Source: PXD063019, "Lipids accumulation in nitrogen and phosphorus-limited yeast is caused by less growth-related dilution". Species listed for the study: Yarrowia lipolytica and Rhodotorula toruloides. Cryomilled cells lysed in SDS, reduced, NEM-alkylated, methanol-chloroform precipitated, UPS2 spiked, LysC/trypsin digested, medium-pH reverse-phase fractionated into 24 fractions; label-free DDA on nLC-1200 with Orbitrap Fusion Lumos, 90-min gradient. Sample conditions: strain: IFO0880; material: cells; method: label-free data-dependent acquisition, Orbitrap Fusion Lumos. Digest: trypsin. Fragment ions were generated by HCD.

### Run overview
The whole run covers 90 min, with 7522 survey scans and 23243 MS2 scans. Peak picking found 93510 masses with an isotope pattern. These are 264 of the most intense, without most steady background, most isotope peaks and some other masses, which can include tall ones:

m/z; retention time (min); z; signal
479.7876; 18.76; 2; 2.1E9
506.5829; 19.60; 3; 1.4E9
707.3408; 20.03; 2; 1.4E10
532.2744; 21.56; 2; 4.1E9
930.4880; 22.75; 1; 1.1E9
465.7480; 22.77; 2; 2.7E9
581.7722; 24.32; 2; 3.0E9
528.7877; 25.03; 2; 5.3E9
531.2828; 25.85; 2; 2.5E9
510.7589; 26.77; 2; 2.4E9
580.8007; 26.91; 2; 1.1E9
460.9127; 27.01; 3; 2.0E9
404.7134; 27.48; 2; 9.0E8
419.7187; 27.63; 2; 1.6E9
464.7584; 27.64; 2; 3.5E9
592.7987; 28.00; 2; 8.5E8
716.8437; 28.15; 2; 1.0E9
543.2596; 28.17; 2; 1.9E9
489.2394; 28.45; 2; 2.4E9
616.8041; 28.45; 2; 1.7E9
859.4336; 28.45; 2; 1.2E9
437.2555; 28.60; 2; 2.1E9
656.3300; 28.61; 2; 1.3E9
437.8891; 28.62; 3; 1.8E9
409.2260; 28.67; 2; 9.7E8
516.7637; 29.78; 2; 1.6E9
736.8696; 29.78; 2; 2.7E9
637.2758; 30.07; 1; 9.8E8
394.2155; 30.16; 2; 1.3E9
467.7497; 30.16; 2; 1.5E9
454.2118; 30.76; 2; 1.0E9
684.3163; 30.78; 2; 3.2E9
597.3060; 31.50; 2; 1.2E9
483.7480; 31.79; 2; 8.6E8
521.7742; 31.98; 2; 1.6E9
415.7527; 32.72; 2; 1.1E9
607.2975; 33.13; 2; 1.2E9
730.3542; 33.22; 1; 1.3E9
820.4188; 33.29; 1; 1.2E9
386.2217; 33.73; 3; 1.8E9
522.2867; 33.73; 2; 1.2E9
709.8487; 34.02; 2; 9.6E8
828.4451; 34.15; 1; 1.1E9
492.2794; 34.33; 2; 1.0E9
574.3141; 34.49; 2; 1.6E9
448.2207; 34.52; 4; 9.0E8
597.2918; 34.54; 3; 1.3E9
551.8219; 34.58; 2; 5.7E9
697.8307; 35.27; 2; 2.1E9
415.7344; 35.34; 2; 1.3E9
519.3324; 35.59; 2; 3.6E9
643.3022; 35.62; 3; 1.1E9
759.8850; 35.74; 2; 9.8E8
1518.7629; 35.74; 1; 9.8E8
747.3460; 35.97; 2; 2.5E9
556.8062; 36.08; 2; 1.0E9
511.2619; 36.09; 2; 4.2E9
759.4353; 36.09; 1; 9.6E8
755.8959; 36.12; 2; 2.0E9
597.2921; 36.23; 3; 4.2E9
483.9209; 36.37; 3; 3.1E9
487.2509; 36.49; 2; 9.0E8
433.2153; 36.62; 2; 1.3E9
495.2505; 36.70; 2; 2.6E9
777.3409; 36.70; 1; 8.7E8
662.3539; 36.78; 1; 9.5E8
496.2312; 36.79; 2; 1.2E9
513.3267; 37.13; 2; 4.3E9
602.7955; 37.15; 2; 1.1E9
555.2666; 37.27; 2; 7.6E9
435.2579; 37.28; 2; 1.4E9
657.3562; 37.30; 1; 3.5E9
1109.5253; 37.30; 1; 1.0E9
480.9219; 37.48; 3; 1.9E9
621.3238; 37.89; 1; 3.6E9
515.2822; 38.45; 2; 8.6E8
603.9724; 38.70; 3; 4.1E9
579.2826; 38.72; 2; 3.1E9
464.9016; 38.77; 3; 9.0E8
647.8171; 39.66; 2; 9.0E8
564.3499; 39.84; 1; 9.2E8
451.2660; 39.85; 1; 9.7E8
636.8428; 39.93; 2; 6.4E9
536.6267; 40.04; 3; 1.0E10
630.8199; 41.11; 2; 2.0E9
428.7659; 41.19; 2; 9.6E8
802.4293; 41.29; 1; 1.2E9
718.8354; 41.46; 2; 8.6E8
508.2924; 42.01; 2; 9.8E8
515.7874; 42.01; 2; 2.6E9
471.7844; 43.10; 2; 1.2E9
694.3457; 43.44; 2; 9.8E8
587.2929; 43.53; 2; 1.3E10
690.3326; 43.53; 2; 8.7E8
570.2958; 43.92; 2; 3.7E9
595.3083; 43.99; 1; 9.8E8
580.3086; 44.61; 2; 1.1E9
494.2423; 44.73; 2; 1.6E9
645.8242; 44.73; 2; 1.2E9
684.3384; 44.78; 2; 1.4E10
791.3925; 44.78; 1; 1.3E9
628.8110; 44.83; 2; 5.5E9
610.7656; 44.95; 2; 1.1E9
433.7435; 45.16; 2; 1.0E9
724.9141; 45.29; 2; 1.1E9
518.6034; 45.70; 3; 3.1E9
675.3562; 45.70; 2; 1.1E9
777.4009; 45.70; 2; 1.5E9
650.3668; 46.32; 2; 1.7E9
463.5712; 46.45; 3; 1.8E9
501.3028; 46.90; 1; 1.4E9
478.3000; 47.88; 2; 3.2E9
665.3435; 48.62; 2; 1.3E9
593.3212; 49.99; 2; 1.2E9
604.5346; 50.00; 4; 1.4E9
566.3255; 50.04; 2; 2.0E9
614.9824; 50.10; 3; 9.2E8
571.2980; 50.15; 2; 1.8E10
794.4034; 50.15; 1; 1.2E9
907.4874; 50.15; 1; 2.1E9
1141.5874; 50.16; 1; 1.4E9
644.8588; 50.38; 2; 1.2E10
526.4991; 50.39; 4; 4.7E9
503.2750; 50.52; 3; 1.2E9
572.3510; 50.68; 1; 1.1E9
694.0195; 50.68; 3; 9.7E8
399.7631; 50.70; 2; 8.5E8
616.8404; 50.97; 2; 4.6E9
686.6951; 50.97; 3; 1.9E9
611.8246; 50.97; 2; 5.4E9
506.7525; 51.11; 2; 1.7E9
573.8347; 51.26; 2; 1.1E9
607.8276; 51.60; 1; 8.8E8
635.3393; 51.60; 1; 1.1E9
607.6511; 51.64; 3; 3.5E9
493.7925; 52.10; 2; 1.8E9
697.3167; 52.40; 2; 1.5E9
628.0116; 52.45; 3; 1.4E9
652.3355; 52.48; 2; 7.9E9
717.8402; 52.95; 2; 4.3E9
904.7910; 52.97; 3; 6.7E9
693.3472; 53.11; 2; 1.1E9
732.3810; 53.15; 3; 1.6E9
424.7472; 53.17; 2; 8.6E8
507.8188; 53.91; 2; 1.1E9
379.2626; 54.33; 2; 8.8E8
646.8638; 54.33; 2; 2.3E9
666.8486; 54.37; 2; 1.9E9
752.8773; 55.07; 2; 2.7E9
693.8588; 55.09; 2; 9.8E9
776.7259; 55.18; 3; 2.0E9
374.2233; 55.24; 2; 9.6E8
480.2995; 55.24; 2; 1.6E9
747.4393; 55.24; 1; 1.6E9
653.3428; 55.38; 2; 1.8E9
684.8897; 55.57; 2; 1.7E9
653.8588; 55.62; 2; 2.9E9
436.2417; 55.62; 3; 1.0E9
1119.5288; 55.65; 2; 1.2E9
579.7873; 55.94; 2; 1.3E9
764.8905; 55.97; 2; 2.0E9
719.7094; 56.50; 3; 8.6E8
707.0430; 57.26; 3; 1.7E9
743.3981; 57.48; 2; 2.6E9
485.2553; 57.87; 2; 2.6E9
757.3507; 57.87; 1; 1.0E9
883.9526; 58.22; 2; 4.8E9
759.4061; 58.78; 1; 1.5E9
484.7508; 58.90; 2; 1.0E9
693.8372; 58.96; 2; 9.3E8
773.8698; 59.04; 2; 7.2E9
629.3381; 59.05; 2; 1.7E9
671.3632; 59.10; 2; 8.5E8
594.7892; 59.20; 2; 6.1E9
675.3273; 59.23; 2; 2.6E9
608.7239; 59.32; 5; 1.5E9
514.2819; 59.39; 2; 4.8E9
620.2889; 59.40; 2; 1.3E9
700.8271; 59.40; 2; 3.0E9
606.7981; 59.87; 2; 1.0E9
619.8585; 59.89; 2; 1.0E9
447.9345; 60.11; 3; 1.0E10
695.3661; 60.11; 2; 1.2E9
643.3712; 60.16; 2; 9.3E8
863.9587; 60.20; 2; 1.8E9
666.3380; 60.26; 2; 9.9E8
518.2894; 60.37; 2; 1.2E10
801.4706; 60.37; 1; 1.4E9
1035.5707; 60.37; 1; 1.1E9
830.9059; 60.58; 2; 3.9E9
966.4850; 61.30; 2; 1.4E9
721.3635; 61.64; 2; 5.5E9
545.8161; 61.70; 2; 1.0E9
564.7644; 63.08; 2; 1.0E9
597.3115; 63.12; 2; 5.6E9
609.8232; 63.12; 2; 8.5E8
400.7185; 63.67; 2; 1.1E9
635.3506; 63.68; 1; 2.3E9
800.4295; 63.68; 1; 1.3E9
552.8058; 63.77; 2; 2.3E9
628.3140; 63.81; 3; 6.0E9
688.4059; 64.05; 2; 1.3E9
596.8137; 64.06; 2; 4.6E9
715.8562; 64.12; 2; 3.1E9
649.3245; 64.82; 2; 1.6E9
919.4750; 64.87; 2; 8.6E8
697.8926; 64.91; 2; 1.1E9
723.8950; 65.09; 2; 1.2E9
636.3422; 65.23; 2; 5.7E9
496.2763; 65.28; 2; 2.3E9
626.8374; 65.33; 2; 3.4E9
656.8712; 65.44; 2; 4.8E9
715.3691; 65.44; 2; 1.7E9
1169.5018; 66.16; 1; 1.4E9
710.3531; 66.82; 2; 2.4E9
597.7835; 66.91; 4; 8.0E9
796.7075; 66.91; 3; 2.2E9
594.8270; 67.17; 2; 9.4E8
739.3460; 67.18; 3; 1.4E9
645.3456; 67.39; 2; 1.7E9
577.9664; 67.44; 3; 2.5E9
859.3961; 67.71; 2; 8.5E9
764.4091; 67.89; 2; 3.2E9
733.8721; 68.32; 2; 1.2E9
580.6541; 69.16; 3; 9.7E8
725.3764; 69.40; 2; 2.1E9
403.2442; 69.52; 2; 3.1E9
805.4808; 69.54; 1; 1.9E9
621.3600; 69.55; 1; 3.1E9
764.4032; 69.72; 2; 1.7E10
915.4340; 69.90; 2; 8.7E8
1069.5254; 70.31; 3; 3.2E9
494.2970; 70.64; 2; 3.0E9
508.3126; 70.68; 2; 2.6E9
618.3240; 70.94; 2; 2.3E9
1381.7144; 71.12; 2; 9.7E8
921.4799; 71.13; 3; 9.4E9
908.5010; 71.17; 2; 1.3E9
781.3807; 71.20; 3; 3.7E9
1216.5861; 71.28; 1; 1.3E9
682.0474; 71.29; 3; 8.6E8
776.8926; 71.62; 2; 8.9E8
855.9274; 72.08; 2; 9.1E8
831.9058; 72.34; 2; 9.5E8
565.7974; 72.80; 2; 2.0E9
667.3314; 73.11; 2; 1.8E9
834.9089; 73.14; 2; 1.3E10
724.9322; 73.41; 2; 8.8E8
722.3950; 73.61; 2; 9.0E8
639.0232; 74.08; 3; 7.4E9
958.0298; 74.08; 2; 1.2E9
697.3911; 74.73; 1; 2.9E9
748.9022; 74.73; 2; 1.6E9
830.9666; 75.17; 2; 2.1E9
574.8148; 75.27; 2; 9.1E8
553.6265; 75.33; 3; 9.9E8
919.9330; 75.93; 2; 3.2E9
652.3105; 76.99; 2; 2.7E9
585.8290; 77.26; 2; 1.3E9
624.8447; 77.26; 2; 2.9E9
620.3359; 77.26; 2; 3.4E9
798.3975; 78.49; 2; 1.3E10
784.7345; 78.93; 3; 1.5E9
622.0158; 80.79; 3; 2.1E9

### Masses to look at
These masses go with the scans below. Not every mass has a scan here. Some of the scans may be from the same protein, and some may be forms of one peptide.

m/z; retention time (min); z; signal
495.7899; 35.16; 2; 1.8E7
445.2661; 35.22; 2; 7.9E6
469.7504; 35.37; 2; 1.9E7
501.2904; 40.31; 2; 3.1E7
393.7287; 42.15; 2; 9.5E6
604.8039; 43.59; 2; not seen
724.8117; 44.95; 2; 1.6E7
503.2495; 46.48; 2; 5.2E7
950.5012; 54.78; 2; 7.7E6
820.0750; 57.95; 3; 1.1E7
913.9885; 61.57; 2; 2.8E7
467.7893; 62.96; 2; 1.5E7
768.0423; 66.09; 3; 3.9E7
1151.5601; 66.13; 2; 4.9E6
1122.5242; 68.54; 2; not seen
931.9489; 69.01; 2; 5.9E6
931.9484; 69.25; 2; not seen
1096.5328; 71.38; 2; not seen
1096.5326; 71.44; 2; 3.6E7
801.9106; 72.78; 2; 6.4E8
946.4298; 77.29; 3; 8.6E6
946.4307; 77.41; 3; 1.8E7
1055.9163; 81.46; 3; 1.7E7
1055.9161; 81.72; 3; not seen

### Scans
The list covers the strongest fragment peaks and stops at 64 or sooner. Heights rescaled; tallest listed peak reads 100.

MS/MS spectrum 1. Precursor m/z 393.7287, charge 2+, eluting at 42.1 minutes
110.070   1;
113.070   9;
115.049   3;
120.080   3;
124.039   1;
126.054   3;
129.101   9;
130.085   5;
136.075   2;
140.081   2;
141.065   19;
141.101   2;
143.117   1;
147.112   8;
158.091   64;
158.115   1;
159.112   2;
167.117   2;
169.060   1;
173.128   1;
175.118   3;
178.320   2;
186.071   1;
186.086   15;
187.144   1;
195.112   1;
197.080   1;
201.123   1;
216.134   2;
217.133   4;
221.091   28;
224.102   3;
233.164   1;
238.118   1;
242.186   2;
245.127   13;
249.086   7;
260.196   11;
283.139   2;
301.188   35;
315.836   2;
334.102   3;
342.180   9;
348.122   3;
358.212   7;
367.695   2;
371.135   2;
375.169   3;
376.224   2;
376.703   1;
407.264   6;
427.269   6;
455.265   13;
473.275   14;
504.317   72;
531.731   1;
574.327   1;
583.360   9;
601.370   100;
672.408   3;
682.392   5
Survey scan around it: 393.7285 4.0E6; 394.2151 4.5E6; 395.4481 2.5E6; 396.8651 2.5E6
Explained peaks: 147.112 -> y1, 260.196 -> y2, 407.264 -> y3, 504.317 -> y4, 601.370 -> y5, 301.188 -> y5(2+), 672.408 -> y6, 186.086 -> b2, 283.139 -> b3, 129.101 -> y1-H2O, 130.085 -> y1-NH3, 242.186 -> y2-H2O, 169.060 -> b2-NH3, 158.091 -> a2, 167.117 -> int PP-CO, 195.112 -> int PP, 217.133 -> int PF-CO, 245.127 -> int PF, 342.180 -> int PPF, 358.212 -> int PFL, 455.265 -> int PPFL, 120.080 -> imm(F)
Peptide call: NAPPFLK, 0.99
From: BY PROTMAP: gi|342319611|gb|EGU11558.1| Bromodomain-containing protein [Rhodotorula glutinis ATCC 204091] (FGENESH: predicted gene_6.93, A0A0K3CFN3)

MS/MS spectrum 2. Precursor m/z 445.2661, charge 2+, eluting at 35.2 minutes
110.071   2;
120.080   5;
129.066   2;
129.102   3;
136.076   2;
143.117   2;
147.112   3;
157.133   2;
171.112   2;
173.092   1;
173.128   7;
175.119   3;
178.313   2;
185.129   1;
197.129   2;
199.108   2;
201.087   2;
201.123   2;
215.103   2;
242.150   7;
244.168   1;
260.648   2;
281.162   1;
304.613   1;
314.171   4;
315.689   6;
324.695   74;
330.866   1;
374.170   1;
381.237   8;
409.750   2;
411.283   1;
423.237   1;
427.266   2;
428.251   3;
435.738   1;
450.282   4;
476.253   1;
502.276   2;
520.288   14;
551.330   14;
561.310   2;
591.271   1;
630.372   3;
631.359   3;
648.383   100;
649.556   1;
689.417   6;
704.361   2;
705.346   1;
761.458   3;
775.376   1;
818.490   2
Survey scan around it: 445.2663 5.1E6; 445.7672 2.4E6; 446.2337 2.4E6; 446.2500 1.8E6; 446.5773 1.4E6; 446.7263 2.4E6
Explained peaks: 147.112 -> y1, 450.282 -> y3, 551.330 -> y4, 648.383 -> y5, 324.695 -> y5(2+), 381.237 -> y6(2+), 818.490 -> y7, 409.750 -> y7(2+), 129.066 -> b2, 242.150 -> b3, 129.102 -> y1-H2O, 630.372 -> y5-H2O, 631.359 -> y5-NH3, 315.689 -> y5-H2O(2+), 143.117 -> int GL-CO, 171.112 -> int GL, 199.108 -> int PT, 502.276 -> int PTFR, 120.080 -> imm(F)
Peptide call: AGLPTFRK, 0.99
From: RHTO0S02e15654g1_1 (RHTO0S_02e15654g, A0A061AIV6)

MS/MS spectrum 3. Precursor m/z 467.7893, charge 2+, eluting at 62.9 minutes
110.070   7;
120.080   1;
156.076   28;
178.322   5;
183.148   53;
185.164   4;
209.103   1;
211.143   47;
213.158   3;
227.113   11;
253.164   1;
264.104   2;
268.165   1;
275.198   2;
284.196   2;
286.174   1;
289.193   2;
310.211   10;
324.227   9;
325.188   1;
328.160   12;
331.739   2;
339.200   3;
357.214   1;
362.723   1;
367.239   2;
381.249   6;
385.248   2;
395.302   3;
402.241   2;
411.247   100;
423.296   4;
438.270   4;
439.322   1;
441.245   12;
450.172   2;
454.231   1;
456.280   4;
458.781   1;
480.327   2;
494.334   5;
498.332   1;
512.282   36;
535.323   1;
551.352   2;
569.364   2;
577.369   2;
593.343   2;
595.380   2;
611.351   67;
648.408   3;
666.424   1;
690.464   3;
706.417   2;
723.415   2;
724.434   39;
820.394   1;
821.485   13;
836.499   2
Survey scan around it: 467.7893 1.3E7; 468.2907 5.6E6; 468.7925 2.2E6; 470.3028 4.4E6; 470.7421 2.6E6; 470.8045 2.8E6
Explained peaks: 156.076 -> y1, 227.113 -> y2, 328.160 -> y3, 441.245 -> y4, 512.282 -> y5, 611.351 -> y6, 724.434 -> y7, 362.723 -> y7(2+), 821.485 -> y8, 411.247 -> y8(2+), 211.143 -> b2, 324.227 -> b3, 423.296 -> b4, 494.334 -> b5, 209.103 -> y2-H2O, 593.343 -> y6-H2O, 706.417 -> y7-H2O, 402.241 -> y8-H2O(2+), 183.148 -> a2, 395.302 -> a4, 458.781 -> precursor-H2O(2+), 185.164 -> int IV-CO, 213.158 -> int IV, 268.165 -> int ALT-H2O, 284.196 -> int IVA, 286.174 -> int ALT, 310.211 -> int PIV, 357.214 -> int ALTA, 381.249 -> int PIVA, 595.380 -> int PIVALT, 110.070 -> imm(H)
Peptide call: LPIVALTAH, 0.99
From: histidine kinase (FGENESH: predicted gene_12.203, A0A0K3CNB3)

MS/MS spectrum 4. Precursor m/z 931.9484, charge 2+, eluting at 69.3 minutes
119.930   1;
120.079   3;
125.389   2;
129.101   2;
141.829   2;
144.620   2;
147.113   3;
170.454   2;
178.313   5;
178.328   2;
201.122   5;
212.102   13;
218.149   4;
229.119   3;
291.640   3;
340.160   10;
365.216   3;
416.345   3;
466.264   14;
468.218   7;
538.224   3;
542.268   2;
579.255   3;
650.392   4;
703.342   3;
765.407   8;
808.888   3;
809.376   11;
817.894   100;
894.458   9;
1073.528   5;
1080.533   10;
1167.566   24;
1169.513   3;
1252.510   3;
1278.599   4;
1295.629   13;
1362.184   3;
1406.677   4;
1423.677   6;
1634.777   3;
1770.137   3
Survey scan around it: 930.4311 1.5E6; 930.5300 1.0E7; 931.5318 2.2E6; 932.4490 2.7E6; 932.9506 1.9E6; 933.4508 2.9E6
Explained peaks: 147.113 -> y1, 218.149 -> y2, 365.216 -> y3, 466.264 -> y4, 650.392 -> y6, 765.407 -> y7, 894.458 -> y8, 1080.533 -> y9, 1167.566 -> y10, 1295.629 -> y11, 1423.677 -> y12, 1634.777 -> y14, 817.894 -> y14(2+), 229.119 -> b2, 129.101 -> y1-H2O, 1278.599 -> y11-NH3, 1406.677 -> y12-NH3, 703.342 -> y12-H2O(2+), 808.888 -> y14-H2O(2+), 809.376 -> y14-NH3(2+), 201.122 -> a2, 212.102 -> int PN, 340.160 -> int PNQ, 468.218 -> int PNQQ, 120.079 -> imm(F)
Peptide call: VEPNQQSWEDAITFAK, 0.99
From: hydroxyacid-oxoacid transhydrogenase (Rt10032_c07g3046, A0A511KF75)

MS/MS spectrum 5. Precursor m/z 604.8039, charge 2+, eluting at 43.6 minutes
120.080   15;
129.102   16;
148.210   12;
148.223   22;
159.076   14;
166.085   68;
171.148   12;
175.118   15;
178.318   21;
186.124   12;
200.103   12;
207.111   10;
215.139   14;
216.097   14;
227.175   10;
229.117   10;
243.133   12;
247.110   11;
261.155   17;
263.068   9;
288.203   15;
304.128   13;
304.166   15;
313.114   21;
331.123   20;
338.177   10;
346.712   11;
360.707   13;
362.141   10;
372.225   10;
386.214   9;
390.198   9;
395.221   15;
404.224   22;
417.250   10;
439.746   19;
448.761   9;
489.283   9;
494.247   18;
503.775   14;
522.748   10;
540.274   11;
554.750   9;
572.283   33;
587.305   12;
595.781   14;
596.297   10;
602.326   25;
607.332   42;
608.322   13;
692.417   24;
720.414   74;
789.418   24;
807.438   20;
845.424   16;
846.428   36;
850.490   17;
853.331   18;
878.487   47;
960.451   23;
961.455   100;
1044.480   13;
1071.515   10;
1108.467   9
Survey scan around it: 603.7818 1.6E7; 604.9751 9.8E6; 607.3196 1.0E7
Explained peaks: no assignments
Peptide call: no reliable match

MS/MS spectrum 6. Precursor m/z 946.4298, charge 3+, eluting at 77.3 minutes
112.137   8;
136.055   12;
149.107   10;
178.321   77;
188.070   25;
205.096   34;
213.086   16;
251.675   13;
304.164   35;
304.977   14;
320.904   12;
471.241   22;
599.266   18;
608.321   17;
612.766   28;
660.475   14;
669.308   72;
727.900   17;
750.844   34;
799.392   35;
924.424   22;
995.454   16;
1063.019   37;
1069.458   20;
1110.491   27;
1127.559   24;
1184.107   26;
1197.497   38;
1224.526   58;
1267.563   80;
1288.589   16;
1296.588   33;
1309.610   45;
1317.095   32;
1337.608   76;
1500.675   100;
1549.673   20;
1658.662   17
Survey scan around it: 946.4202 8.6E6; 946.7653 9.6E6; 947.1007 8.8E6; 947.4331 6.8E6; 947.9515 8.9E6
Explained peaks: 205.096 -> y1, 304.164 -> y2, 1288.589 -> y10, 1500.675 -> y12, 750.844 -> y12(2+), 924.424 -> b8, 995.454 -> b9, 1110.491 -> b10, 1224.526 -> b11, 612.766 -> b11(2+), 1337.608 -> b12, 669.308 -> b12(2+), 1549.673 -> b14, 1267.563 -> b22(2+), 1317.095 -> b23(2+), 1309.610 -> a12, 213.086 -> int PD
Peptide call: ARYPDGYTADNLPDLSQDEHFQVW, 0.45; alternatively ARYPDGYTADNIPDLSQDEHFQVW, 0.45
The sequence fits with Ile and with Leu.
From: RHTO0S02e15654g1_1 (RHTO0S_02e15654g, A0A061AIV6)

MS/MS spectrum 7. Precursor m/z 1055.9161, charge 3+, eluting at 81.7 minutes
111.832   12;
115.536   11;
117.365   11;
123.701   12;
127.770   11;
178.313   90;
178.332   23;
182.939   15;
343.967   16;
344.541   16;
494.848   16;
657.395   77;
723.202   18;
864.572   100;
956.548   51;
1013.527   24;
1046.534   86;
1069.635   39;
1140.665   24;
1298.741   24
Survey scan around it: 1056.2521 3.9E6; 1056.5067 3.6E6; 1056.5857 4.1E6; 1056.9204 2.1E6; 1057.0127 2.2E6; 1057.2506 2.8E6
Explained peaks: 657.395 -> y6, 956.548 -> y9, 1069.635 -> y10, 1140.665 -> y11, 1298.741 -> y13, 864.572 -> b8
Peptide call: TLRPLIAVPTTAGTGSETTGTAIADIPQLTAK, 0.60; alternatively something unlisted, 0.40
From: hydroxyacid-oxoacid transhydrogenase (Rt10032_c07g3046, A0A511KF75), if the peptide is right

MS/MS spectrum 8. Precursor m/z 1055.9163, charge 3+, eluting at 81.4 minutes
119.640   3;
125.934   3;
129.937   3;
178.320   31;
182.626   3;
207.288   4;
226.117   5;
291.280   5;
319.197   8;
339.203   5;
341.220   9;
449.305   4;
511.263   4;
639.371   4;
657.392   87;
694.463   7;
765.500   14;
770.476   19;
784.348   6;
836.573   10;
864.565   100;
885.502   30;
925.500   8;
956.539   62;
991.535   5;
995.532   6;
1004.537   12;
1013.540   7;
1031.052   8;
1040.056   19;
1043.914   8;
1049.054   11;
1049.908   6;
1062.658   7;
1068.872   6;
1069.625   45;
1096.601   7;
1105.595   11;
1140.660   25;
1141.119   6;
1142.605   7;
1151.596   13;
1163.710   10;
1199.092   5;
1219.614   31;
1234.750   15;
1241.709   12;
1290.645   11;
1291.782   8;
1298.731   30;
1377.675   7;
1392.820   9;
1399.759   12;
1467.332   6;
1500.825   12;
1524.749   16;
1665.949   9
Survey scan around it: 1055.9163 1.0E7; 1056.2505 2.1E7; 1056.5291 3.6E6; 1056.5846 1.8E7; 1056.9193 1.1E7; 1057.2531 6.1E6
Explained peaks: 319.197 -> y3, 657.392 -> y6, 770.476 -> y7, 885.502 -> y8, 956.539 -> y9, 1069.625 -> y10, 1140.660 -> y11, 1241.709 -> y12, 1298.731 -> y13, 1500.825 -> y15, 1151.596 -> y24(2+), 694.463 -> b6, 765.500 -> b7, 864.565 -> b8, 1062.658 -> b10, 1163.710 -> b11, 1234.750 -> b12, 1291.782 -> b13, 1392.820 -> b14, 1013.540 -> b21(2+), 1049.054 -> b22(2+), 1105.595 -> b23(2+), 1141.119 -> b24(2+), 925.500 -> b19-H2O(2+), 1004.537 -> b21-H2O(2+), 1040.056 -> b22-H2O(2+), 1096.601 -> b23-H2O(2+), 836.573 -> a8, 1049.908 -> precursor-H2O(3+), 226.117 -> int PQ, 339.203 -> int IPQ
Peptide call: TLRPLIAVPTTAGTGSETTGTAIADIPQLTAK, 0.99
From: hydroxyacid-oxoacid transhydrogenase (Rt10032_c07g3046, A0A511KF75)

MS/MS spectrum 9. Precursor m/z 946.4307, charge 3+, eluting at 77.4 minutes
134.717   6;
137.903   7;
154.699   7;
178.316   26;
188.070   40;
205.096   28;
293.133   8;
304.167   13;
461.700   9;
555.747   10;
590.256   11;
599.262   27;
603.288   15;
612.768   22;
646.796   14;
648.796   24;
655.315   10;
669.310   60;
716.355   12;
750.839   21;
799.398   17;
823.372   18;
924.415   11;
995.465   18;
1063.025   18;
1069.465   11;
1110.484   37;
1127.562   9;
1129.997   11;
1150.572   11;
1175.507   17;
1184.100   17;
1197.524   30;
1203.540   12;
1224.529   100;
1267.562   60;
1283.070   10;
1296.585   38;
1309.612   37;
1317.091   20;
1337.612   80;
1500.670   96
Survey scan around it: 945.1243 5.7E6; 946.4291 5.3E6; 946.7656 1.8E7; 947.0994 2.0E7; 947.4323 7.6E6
Explained peaks: 205.096 -> y1, 304.167 -> y2, 716.355 -> y5, 1175.507 -> y9, 1500.670 -> y12, 750.839 -> y12(2+), 603.288 -> b5, 823.372 -> b7, 924.415 -> b8, 995.465 -> b9, 1110.484 -> b10, 555.747 -> b10(2+), 1224.529 -> b11, 612.768 -> b11(2+), 1337.612 -> b12, 669.310 -> b12(2+), 1129.997 -> b20(2+), 1203.540 -> b21(2+), 1267.562 -> b22(2+), 1317.091 -> b23(2+), 1296.585 -> y22-H2O(2+), 1309.612 -> a12
Peptide call: ARYPDGYTADNLPDLSQDEHFQVW, 0.50; alternatively ARYPDGYTADNIPDLSQDEHFQVW, 0.50
The sequence fits with Ile and with Leu.
From: RHTO0S02e15654g1_1 (RHTO0S_02e15654g, A0A061AIV6)

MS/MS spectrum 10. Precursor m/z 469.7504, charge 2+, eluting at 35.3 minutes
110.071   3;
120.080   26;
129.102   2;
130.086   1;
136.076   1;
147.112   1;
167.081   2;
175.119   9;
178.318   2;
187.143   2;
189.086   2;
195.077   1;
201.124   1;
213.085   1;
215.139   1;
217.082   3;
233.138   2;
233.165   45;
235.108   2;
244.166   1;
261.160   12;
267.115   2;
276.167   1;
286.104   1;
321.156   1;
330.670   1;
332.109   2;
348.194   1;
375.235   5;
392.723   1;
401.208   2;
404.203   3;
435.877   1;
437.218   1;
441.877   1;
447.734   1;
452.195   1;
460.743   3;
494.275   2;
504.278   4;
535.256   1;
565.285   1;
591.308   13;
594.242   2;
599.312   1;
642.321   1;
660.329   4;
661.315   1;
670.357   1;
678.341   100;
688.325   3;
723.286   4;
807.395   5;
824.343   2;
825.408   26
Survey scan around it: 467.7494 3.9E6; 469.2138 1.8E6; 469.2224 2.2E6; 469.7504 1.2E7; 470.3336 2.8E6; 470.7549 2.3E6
Explained peaks: 175.119 -> y1, 276.167 -> y2, 375.235 -> y3, 504.278 -> y4, 591.308 -> y5, 678.341 -> y6, 825.408 -> y7, 261.160 -> b2, 348.194 -> b3, 660.329 -> y6-H2O, 661.315 -> y6-NH3, 330.670 -> y6-H2O(2+), 807.395 -> y7-H2O, 404.203 -> y7-H2O(2+), 233.165 -> a2, 460.743 -> precursor-H2O(2+), 189.086 -> int SE-CO, 201.124 -> int VT, 217.082 -> int SE, 235.108 -> int FS, 120.080 -> imm(F)
Peptide call: LFSSEVTR, 0.99
From: histidine kinase (FGENESH: predicted gene_12.203, A0A0K3CNB3)

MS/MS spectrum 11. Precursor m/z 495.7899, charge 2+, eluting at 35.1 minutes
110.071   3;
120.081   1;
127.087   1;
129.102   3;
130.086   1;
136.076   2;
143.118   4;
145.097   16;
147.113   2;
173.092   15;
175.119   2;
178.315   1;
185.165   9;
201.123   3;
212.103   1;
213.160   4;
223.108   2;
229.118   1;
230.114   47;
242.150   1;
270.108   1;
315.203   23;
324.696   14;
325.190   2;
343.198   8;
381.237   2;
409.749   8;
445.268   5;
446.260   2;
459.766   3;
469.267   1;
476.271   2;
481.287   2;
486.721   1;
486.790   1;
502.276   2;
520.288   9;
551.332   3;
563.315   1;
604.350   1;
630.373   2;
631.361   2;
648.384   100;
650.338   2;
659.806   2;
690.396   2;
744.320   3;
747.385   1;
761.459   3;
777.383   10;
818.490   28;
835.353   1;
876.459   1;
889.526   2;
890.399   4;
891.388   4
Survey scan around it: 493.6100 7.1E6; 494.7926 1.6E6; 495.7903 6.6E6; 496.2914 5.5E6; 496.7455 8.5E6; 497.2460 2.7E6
Relative to scan 2, the neutral mass is about 101.05 Da heavier. Shared peaks include that scan's y1, y4, y5, y5(2+), y6(2+), y7 and y7(2+). Moved by the same mass: scan 2's b2 to 230.114 (b3 here), b3 to 343.198 (b4 here).
Explained peaks: 147.113 -> y1, 551.332 -> y4, 648.384 -> y5, 324.696 -> y5(2+), 381.237 -> y6(2+), 818.490 -> y7, 409.749 -> y7(2+), 889.526 -> y8, 445.268 -> y8(2+), 173.092 -> b2, 230.114 -> b3, 343.198 -> b4, 129.102 -> y1-H2O, 130.086 -> y1-NH3, 630.373 -> y5-H2O, 631.361 -> y5-NH3, 212.103 -> b3-H2O, 325.190 -> b4-H2O, 145.097 -> a2, 315.203 -> a4, 486.790 -> precursor-H2O(2+), 242.150 -> int AGL, 502.276 -> int PTFR, 120.081 -> imm(F)
Peptide call: TAGLPTFRK, 0.99
From: RHTO0S02e15654g1_1 (RHTO0S_02e15654g, A0A061AIV6)

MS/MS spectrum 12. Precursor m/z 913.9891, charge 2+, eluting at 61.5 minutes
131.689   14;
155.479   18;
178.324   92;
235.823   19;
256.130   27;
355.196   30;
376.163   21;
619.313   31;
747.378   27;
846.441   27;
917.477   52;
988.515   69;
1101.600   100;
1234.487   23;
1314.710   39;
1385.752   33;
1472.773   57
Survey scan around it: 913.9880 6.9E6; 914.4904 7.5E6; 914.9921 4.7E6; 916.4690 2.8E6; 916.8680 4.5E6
Explained peaks: 619.313 -> y6, 747.378 -> y7, 846.441 -> y8, 917.477 -> y9, 988.515 -> y10, 1101.600 -> y11, 1314.710 -> y13, 1385.752 -> y14, 1472.773 -> y15, 256.130 -> b3, 355.196 -> b4
Peptide call: PSAVSANVLAAVQQSGATR, 0.99
From: BY PROTMAP: gi|472586995|gb|EMS24494.1| differentiation regulator, Nrd1 [Rhodosporidium toruloides NP11] gi|647394820|emb|CDR36054.1| RHTO0S01e13190g1_1 [Rhodosporidium toruloides] (FGENESH: predicted gene_2.321, A0A0K3CDQ9)

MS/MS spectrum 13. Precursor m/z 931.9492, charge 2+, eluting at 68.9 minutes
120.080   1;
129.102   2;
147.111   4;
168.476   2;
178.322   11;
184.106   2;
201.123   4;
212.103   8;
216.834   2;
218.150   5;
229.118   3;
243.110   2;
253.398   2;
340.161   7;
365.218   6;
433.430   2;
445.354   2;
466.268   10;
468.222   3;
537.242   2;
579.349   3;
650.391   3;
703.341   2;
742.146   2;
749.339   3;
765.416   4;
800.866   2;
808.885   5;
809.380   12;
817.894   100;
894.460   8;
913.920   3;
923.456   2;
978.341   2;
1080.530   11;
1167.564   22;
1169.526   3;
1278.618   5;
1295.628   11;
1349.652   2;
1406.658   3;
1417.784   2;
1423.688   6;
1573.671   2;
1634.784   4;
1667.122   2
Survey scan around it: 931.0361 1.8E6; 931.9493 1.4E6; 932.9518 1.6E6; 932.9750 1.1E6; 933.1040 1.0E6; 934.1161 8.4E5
The same precursor as scan 4 and at about the same time. Shared peaks include that scan's y7, y8, y9, y10, y11, y12, y14 and y14(2+).
Explained peaks: 147.111 -> y1, 218.150 -> y2, 365.218 -> y3, 466.268 -> y4, 579.349 -> y5, 650.391 -> y6, 765.416 -> y7, 894.460 -> y8, 1080.530 -> y9, 1167.564 -> y10, 1295.628 -> y11, 1423.688 -> y12, 1634.784 -> y14, 817.894 -> y14(2+), 229.118 -> b2, 129.102 -> y1-H2O, 1278.618 -> y11-NH3, 1406.658 -> y12-NH3, 703.341 -> y12-H2O(2+), 808.885 -> y14-H2O(2+), 809.380 -> y14-NH3(2+), 201.123 -> a2, 184.106 -> int PN-CO, 212.103 -> int PN, 243.110 -> int NQ, 340.161 -> int PNQ, 468.222 -> int PNQQ, 120.080 -> imm(F)
Peptide call: VEPNQQSWEDAITFAK, 0.99
From: hydroxyacid-oxoacid transhydrogenase (Rt10032_c07g3046, A0A511KF75)

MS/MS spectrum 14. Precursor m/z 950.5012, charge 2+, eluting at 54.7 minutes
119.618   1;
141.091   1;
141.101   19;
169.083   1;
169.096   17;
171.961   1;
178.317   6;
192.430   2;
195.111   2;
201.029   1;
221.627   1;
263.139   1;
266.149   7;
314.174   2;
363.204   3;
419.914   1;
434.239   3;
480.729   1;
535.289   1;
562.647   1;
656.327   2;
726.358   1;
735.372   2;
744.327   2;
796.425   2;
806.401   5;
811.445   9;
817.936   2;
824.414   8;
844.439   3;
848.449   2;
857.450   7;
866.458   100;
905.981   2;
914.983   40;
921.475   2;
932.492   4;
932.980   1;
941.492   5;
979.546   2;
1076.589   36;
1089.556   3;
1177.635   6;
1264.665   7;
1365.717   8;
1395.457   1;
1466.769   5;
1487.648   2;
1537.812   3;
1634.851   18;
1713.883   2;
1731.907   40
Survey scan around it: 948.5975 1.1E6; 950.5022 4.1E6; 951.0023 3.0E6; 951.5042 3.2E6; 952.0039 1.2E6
Explained peaks: 263.139 -> y2, 811.445 -> y7, 979.546 -> y9, 1076.589 -> y10, 1177.635 -> y11, 1264.665 -> y12, 1365.717 -> y13, 1466.769 -> y14, 1537.812 -> y15, 1634.851 -> y16, 817.936 -> y16(2+), 1731.907 -> y17, 866.458 -> y17(2+), 914.983 -> y18(2+), 169.096 -> b2, 266.149 -> b3, 363.204 -> b4, 434.239 -> b5, 535.289 -> b6, 824.414 -> b9, 921.475 -> b10, 1089.556 -> b12, 1713.883 -> y17-H2O, 857.450 -> y17-H2O(2+), 905.981 -> y18-H2O(2+), 806.401 -> b9-H2O, 141.101 -> a2, 796.425 -> a9, 941.492 -> precursor-H2O(2+), 195.111 -> int PP
Peptide call: APPPATTSTPPAPPRPTPF, 0.99
From: Uncharacterized protein (AAT19DRAFT_9280, A0A2T0AJQ0)

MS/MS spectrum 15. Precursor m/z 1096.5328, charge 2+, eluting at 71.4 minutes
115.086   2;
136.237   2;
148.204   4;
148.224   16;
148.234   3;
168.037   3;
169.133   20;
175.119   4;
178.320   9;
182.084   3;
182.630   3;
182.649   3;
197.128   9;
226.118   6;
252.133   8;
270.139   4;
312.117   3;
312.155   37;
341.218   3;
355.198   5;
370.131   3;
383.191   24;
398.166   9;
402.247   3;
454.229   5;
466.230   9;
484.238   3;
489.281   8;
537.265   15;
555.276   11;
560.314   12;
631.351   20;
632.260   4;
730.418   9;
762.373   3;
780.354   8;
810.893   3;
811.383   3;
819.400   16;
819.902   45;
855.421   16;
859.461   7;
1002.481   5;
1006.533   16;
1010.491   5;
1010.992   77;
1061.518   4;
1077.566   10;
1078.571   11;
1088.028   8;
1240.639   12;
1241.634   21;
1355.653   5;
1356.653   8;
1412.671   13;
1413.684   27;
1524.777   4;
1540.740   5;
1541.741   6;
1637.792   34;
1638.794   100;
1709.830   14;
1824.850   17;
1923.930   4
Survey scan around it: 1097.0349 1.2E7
Explained peaks: 175.119 -> y1, 402.247 -> y3, 489.281 -> y4, 560.314 -> y5, 631.351 -> y6, 730.418 -> y7, 859.461 -> y8, 1006.533 -> y9, 1077.566 -> y10, 1240.639 -> y11, 1355.653 -> y12, 1412.671 -> y13, 1540.740 -> y14, 1637.792 -> y15, 819.400 -> y15(2+), 1010.491 -> y19(2+), 484.238 -> b5, 555.276 -> b6, 810.893 -> y15-NH3(2+), 252.133 -> b3-H2O, 466.230 -> b5-H2O, 537.265 -> b6-H2O, 762.373 -> b8-H2O, 1088.028 -> precursor-NH3(2+), 312.155 -> int PVD, 383.191 -> int PVDA, 398.166 -> int PQGD, 1078.571 -> y10 iso1, 1541.741 -> y14 iso1
Peptide call: ATPVDAPQGDYAFEVAASNLR, 0.99
From: hydroxyacid-oxoacid transhydrogenase (Rt10032_c07g3046, A0A511KF75)

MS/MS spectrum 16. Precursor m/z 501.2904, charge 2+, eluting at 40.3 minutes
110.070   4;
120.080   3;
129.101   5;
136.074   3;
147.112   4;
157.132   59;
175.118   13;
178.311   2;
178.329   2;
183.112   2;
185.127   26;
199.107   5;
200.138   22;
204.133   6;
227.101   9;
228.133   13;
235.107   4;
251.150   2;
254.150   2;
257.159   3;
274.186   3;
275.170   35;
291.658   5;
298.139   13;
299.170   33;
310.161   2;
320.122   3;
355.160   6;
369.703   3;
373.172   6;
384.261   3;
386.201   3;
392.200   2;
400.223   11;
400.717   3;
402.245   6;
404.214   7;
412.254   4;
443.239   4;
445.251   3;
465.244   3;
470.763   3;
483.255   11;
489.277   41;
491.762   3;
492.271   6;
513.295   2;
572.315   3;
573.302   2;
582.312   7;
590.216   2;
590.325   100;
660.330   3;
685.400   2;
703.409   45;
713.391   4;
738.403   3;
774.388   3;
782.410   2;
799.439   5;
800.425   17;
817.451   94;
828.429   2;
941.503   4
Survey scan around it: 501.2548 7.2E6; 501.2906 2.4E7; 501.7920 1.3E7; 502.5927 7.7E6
Explained peaks: 175.118 -> y1, 274.186 -> y2, 402.245 -> y3, 489.277 -> y4, 590.325 -> y5, 703.409 -> y6, 817.451 -> y7, 185.127 -> b2, 299.170 -> b3, 412.254 -> b4, 513.295 -> b5, 257.159 -> y2-NH3, 572.315 -> y5-H2O, 573.302 -> y5-NH3, 685.400 -> y6-H2O, 799.439 -> y7-H2O, 800.425 -> y7-NH3, 400.223 -> y7-H2O(2+), 400.717 -> y7-NH3(2+), 157.132 -> a2, 384.261 -> a4, 200.138 -> int LN-CO, 228.133 -> int LN
Peptide call: ALNLTSQVR, 0.99
From: histidine kinase (FGENESH: predicted gene_12.203, A0A0K3CNB3)

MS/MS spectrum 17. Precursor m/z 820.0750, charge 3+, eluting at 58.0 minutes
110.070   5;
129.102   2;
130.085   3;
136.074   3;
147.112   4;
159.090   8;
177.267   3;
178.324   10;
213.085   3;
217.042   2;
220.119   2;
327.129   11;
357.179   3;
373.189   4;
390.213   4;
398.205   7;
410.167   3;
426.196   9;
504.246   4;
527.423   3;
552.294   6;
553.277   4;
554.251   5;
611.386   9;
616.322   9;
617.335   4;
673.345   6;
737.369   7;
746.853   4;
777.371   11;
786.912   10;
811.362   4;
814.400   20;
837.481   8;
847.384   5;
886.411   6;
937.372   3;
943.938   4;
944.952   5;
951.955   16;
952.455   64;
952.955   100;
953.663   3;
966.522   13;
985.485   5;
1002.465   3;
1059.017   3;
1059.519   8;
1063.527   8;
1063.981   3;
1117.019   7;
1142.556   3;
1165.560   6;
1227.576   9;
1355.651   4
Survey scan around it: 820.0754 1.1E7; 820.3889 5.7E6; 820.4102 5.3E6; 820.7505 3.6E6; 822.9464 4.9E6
Explained peaks: 147.112 -> y1, 390.213 -> y3, 553.277 -> y4, 886.411 -> y7, 985.485 -> y8, 1227.576 -> y10, 1355.651 -> y11, 746.853 -> y12(2+), 811.362 -> y13(2+), 611.386 -> b5, 837.481 -> b7, 966.522 -> b8, 552.294 -> b9(2+), 616.322 -> b10(2+), 673.345 -> b11(2+), 737.369 -> b12(2+), 786.912 -> b13(2+), 1063.527 -> b18(2+), 129.102 -> y1-H2O, 130.085 -> y1-NH3, 373.189 -> y3-NH3, 1142.556 -> y19-H2O(2+), 944.952 -> b16-NH3(2+), 814.400 -> precursor-NH3(3+), 110.070 -> imm(H), 136.074 -> imm(Y), 159.090 -> imm(W)
Peptide call: REIVLPEEHQNQVGFEYGWK, 0.99
From: Sec7 domain-containing protein (AAT19DRAFT_13738, A0A2T0ACF8)

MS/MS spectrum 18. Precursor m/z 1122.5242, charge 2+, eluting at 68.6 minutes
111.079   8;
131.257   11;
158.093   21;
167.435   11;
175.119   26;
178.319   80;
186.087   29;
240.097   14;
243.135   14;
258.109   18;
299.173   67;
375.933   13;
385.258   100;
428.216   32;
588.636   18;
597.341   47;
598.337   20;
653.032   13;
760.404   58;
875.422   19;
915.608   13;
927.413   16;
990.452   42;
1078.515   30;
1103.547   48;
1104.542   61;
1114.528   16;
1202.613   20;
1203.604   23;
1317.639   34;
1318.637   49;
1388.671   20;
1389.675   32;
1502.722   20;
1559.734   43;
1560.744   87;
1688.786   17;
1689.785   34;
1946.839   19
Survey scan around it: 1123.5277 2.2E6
Explained peaks: 175.119 -> y1, 385.258 -> y3, 597.341 -> y5, 760.404 -> y6, 875.422 -> y7, 990.452 -> y8, 1103.547 -> y9, 1202.613 -> y10, 1317.639 -> y11, 1388.671 -> y12, 1502.722 -> y13, 1559.734 -> y14, 1688.786 -> y15, 186.087 -> b2, 299.173 -> b3, 428.216 -> b4, 927.413 -> b9, 158.093 -> a2, 240.097 -> int EQ-H2O, 243.135 -> int LE, 258.109 -> int EQ, 1104.542 -> y9 iso1, 1318.637 -> y11 iso1, 1389.675 -> y12 iso1
Peptide call: NALEQEGNADVLDDYPDPIR, 0.99
From: RHTO0S10e06502g1_1 (AAT19DRAFT_14633, A0A061B732)

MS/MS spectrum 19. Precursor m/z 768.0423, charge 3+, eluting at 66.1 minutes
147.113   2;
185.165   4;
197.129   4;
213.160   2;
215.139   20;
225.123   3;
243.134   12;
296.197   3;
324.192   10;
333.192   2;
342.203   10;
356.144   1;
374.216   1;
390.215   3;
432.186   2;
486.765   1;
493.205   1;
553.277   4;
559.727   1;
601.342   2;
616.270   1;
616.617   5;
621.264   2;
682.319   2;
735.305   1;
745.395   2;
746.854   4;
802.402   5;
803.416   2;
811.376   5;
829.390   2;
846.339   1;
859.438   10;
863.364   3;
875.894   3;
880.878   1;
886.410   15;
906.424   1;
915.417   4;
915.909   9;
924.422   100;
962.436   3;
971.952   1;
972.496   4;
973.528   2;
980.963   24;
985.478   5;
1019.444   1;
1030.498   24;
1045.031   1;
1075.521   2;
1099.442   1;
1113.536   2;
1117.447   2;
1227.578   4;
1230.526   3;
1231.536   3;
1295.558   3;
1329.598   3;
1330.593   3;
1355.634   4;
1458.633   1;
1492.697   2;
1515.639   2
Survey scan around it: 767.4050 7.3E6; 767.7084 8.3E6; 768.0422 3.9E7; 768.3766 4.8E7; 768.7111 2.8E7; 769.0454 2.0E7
Relative to scan 17, the neutral mass is about 156.10 Da lighter. Shared peaks include scan 17's y3, y4, y7, y8, y10, y11, y12(2+) and y13(2+).
Explained peaks: 147.113 -> y1, 333.192 -> y2, 390.215 -> y3, 553.277 -> y4, 682.319 -> y5, 829.390 -> y6, 886.410 -> y7, 985.478 -> y8, 1113.536 -> y9, 1227.578 -> y10, 1355.634 -> y11, 1492.697 -> y12, 746.854 -> y12(2+), 811.376 -> y13(2+), 875.894 -> y14(2+), 924.422 -> y15(2+), 980.963 -> y16(2+), 1030.498 -> y17(2+), 243.134 -> b2, 342.203 -> b3, 915.417 -> y15-H2O(2+), 915.909 -> y15-NH3(2+), 971.952 -> y16-H2O(2+), 225.123 -> b2-H2O, 324.192 -> b3-H2O, 215.139 -> a2, 185.165 -> int IV-CO, 213.160 -> int IV, 356.144 -> int PEE, 493.205 -> int PEEH, 621.264 -> int PEEHQ, 735.305 -> int PEEHQN
Peptide call: EIVLPEEHQNQVGFEYGWK, 0.99
From: Sec7 domain-containing protein (AAT19DRAFT_13738, A0A2T0ACF8)

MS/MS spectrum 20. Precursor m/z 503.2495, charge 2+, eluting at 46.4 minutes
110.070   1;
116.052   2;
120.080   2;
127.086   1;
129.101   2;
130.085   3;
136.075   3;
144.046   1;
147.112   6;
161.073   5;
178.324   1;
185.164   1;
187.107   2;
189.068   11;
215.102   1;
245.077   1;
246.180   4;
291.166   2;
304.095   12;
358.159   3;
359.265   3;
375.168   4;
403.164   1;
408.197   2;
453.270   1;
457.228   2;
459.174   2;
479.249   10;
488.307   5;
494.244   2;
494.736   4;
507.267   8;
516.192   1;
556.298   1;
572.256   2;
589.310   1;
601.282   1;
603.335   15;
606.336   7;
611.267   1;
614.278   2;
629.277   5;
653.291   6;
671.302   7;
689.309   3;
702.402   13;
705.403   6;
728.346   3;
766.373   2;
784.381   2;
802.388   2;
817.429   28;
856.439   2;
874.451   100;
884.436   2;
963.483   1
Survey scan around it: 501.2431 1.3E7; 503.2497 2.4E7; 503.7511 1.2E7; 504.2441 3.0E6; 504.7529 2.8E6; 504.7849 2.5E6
Explained peaks: 147.112 -> y1, 246.180 -> y2, 359.265 -> y3, 488.307 -> y4, 603.335 -> y5, 702.402 -> y6, 817.429 -> y7, 874.451 -> y8, 189.068 -> b2, 304.095 -> b3, 403.164 -> b4, 129.101 -> y1-H2O, 130.085 -> y1-NH3, 856.439 -> y8-H2O, 161.073 -> a2, 375.168 -> a4, 494.244 -> precursor-H2O(2+), 494.736 -> precursor-NH3(2+), 187.107 -> int DV-CO, 215.102 -> int DV, 245.077 -> int DE, 358.159 -> int DEL, 457.228 -> int VDEL, 459.174 -> int DVDE
Peptide call: MGDVDELVK, 0.99
From: hydroxyacid-oxoacid transhydrogenase (Rt10032_c07g3046, A0A511KF75)

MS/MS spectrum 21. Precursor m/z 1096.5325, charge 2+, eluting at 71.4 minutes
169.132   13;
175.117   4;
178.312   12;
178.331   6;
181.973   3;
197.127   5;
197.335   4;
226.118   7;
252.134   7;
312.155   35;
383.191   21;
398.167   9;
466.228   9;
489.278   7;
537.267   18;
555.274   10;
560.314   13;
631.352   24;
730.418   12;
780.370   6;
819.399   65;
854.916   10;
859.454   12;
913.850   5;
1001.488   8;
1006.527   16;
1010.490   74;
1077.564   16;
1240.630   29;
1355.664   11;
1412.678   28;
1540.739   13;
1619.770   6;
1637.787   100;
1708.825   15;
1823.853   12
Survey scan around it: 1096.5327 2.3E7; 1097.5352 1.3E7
Same precursor as scan 15 and at about the same time. Shared peaks include that scan's y10, y11, y12, y13, y14, y15, y15(2+) and y19(2+).
Explained peaks: 175.117 -> y1, 489.278 -> y4, 560.314 -> y5, 631.352 -> y6, 730.418 -> y7, 859.454 -> y8, 1006.527 -> y9, 1077.564 -> y10, 1240.630 -> y11, 1355.664 -> y12, 1412.678 -> y13, 1540.739 -> y14, 1637.787 -> y15, 819.399 -> y15(2+), 1708.825 -> y16, 854.916 -> y16(2+), 1823.853 -> y17, 1010.490 -> y19(2+), 555.274 -> b6, 1619.770 -> y15-H2O, 1001.488 -> y19-H2O(2+), 252.134 -> b3-H2O, 466.228 -> b5-H2O, 537.267 -> b6-H2O, 169.132 -> int PV-CO, 197.127 -> int PV, 226.118 -> int PQ, 312.155 -> int PVD, 383.191 -> int PVDA, 398.167 -> int PQGD
Peptide call: ATPVDAPQGDYAFEVAASNLR, 0.99
From: hydroxyacid-oxoacid transhydrogenase (Rt10032_c07g3046, A0A511KF75)

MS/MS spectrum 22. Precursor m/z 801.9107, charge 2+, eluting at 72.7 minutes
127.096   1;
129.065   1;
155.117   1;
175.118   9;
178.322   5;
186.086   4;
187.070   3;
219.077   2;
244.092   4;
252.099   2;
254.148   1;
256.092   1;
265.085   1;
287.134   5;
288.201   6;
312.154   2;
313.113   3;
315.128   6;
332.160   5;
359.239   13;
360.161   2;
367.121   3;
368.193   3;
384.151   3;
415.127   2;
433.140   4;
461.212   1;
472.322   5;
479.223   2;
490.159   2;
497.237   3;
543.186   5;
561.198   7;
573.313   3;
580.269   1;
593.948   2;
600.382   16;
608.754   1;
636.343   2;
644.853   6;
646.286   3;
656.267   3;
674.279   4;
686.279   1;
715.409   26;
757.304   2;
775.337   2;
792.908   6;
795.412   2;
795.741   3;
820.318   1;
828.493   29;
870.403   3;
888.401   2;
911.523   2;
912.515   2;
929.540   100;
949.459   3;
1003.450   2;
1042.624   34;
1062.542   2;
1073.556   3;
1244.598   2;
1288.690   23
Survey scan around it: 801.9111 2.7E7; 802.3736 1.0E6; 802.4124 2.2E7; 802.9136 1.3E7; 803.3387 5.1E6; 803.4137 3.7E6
Explained peaks: 175.118 -> y1, 288.201 -> y2, 359.239 -> y3, 472.322 -> y4, 600.382 -> y5, 1003.450 -> b8, 1244.598 -> b10, 792.908 -> precursor-H2O(2+)
Peptide call: SDC[Nethylmaleimide]KEITTQIALR, 0.50; alternatively something unlisted, 0.50
From: Lysyl-tRNA synthetase (B0I71DRAFT_134618, A0A1H6PZX3, Yarrowia lipolytica), if the peptide is right

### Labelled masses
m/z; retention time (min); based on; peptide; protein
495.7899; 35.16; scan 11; TAGLPTFRK; RHTO0S02e15654g1_1 (A0A061AIV6)
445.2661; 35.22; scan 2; AGLPTFRK; RHTO0S02e15654g1_1 (A0A061AIV6)
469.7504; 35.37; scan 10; LFSSEVTR; histidine kinase (A0A0K3CNB3)
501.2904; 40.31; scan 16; ALNLTSQVR; histidine kinase (A0A0K3CNB3)
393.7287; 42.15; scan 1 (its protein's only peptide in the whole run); NAPPFLK; BY PROTMAP: gi|342319611|gb|EGU11558.1| Bromodomain-containing protein [Rhodotorula glutinis ATCC 204091] (A0A0K3CFN3) (rests on one peptide)
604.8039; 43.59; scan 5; unknown; -
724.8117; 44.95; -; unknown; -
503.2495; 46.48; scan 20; MGDVDELVK; hydroxyacid-oxoacid transhydrogenase (A0A511KF75)
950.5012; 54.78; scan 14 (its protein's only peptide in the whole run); APPPATTSTPPAPPRPTPF; Uncharacterized protein (A0A2T0AJQ0) (rests on one peptide)
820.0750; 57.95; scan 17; REIVLPEEHQNQVGFEYGWK; Sec7 domain-containing protein (A0A2T0ACF8)
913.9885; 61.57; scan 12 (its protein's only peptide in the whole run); PSAVSANVLAAVQQSGATR; BY PROTMAP: gi|472586995|gb|EMS24494.1| differentiation regulator, Nrd1 [Rhodosporidium toruloides NP11] gi|647394820|emb|CDR36054.1| RHTO0S01e13190g1_1 [Rhodosporidium toruloides] (A0A0K3CDQ9) (rests on one peptide)
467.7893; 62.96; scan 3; LPIVALTAH; histidine kinase (A0A0K3CNB3)
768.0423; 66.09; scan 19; EIVLPEEHQNQVGFEYGWK; Sec7 domain-containing protein (A0A2T0ACF8)
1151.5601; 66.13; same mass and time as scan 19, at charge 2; EIVLPEEHQNQVGFEYGWK; Sec7 domain-containing protein (A0A2T0ACF8)
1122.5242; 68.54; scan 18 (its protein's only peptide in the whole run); NALEQEGNADVLDDYPDPIR; RHTO0S10e06502g1_1 (A0A061B732) (rests on one peptide)
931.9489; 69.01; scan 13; VEPNQQSWEDAITFAK; hydroxyacid-oxoacid transhydrogenase (A0A511KF75)
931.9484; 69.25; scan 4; VEPNQQSWEDAITFAK; hydroxyacid-oxoacid transhydrogenase (A0A511KF75)
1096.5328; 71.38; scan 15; ATPVDAPQGDYAFEVAASNLR; hydroxyacid-oxoacid transhydrogenase (A0A511KF75)
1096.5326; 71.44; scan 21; ATPVDAPQGDYAFEVAASNLR; hydroxyacid-oxoacid transhydrogenase (A0A511KF75)
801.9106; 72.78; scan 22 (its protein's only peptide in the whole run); SDC[Nethylmaleimide]KEITTQIALR (only a guess); Lysyl-tRNA synthetase (A0A1H6PZX3), if the peptide is right (rests on one peptide)
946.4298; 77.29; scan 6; ARYPDGYTADNLPDLSQDEHFQVW (I or L uncertain); RHTO0S02e15654g1_1 (A0A061AIV6)
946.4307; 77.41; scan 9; ARYPDGYTADNLPDLSQDEHFQVW (I or L uncertain); RHTO0S02e15654g1_1 (A0A061AIV6)
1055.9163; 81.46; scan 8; TLRPLIAVPTTAGTGSETTGTAIADIPQLTAK; hydroxyacid-oxoacid transhydrogenase (A0A511KF75)
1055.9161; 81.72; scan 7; TLRPLIAVPTTAGTGSETTGTAIADIPQLTAK (uncertain); hydroxyacid-oxoacid transhydrogenase (A0A511KF75), if the peptide is right

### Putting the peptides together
- Scans 2, 6, 9 and 11: 3 peptides of RHTO0S02e15654g1_1 (RHTO0S_02e15654g, A0A061AIV6). These scans cover residues 266-289 and 292-300 of its 392 residues.
- Scans 3, 10 and 16: 3 peptides of histidine kinase (FGENESH: predicted gene_12.203, A0A0K3CNB3). These scans cover residues 309-316, 719-727 and 1240-1248 of its 1301 residues.
- Scans 4, 8, 13, 15, 20 and 21: 4 peptides of hydroxyacid-oxoacid transhydrogenase (Rt10032_c07g3046, A0A511KF75). These scans cover residues 78-98, 155-170, 220-251 and 483-491 of its 525 residues. Scan 7 may belong here too.
- Scans 17 and 19: 2 peptides of Sec7 domain-containing protein (AAT19DRAFT_13738, A0A2T0ACF8). These scans cover residues 801-820 of its 1599 residues.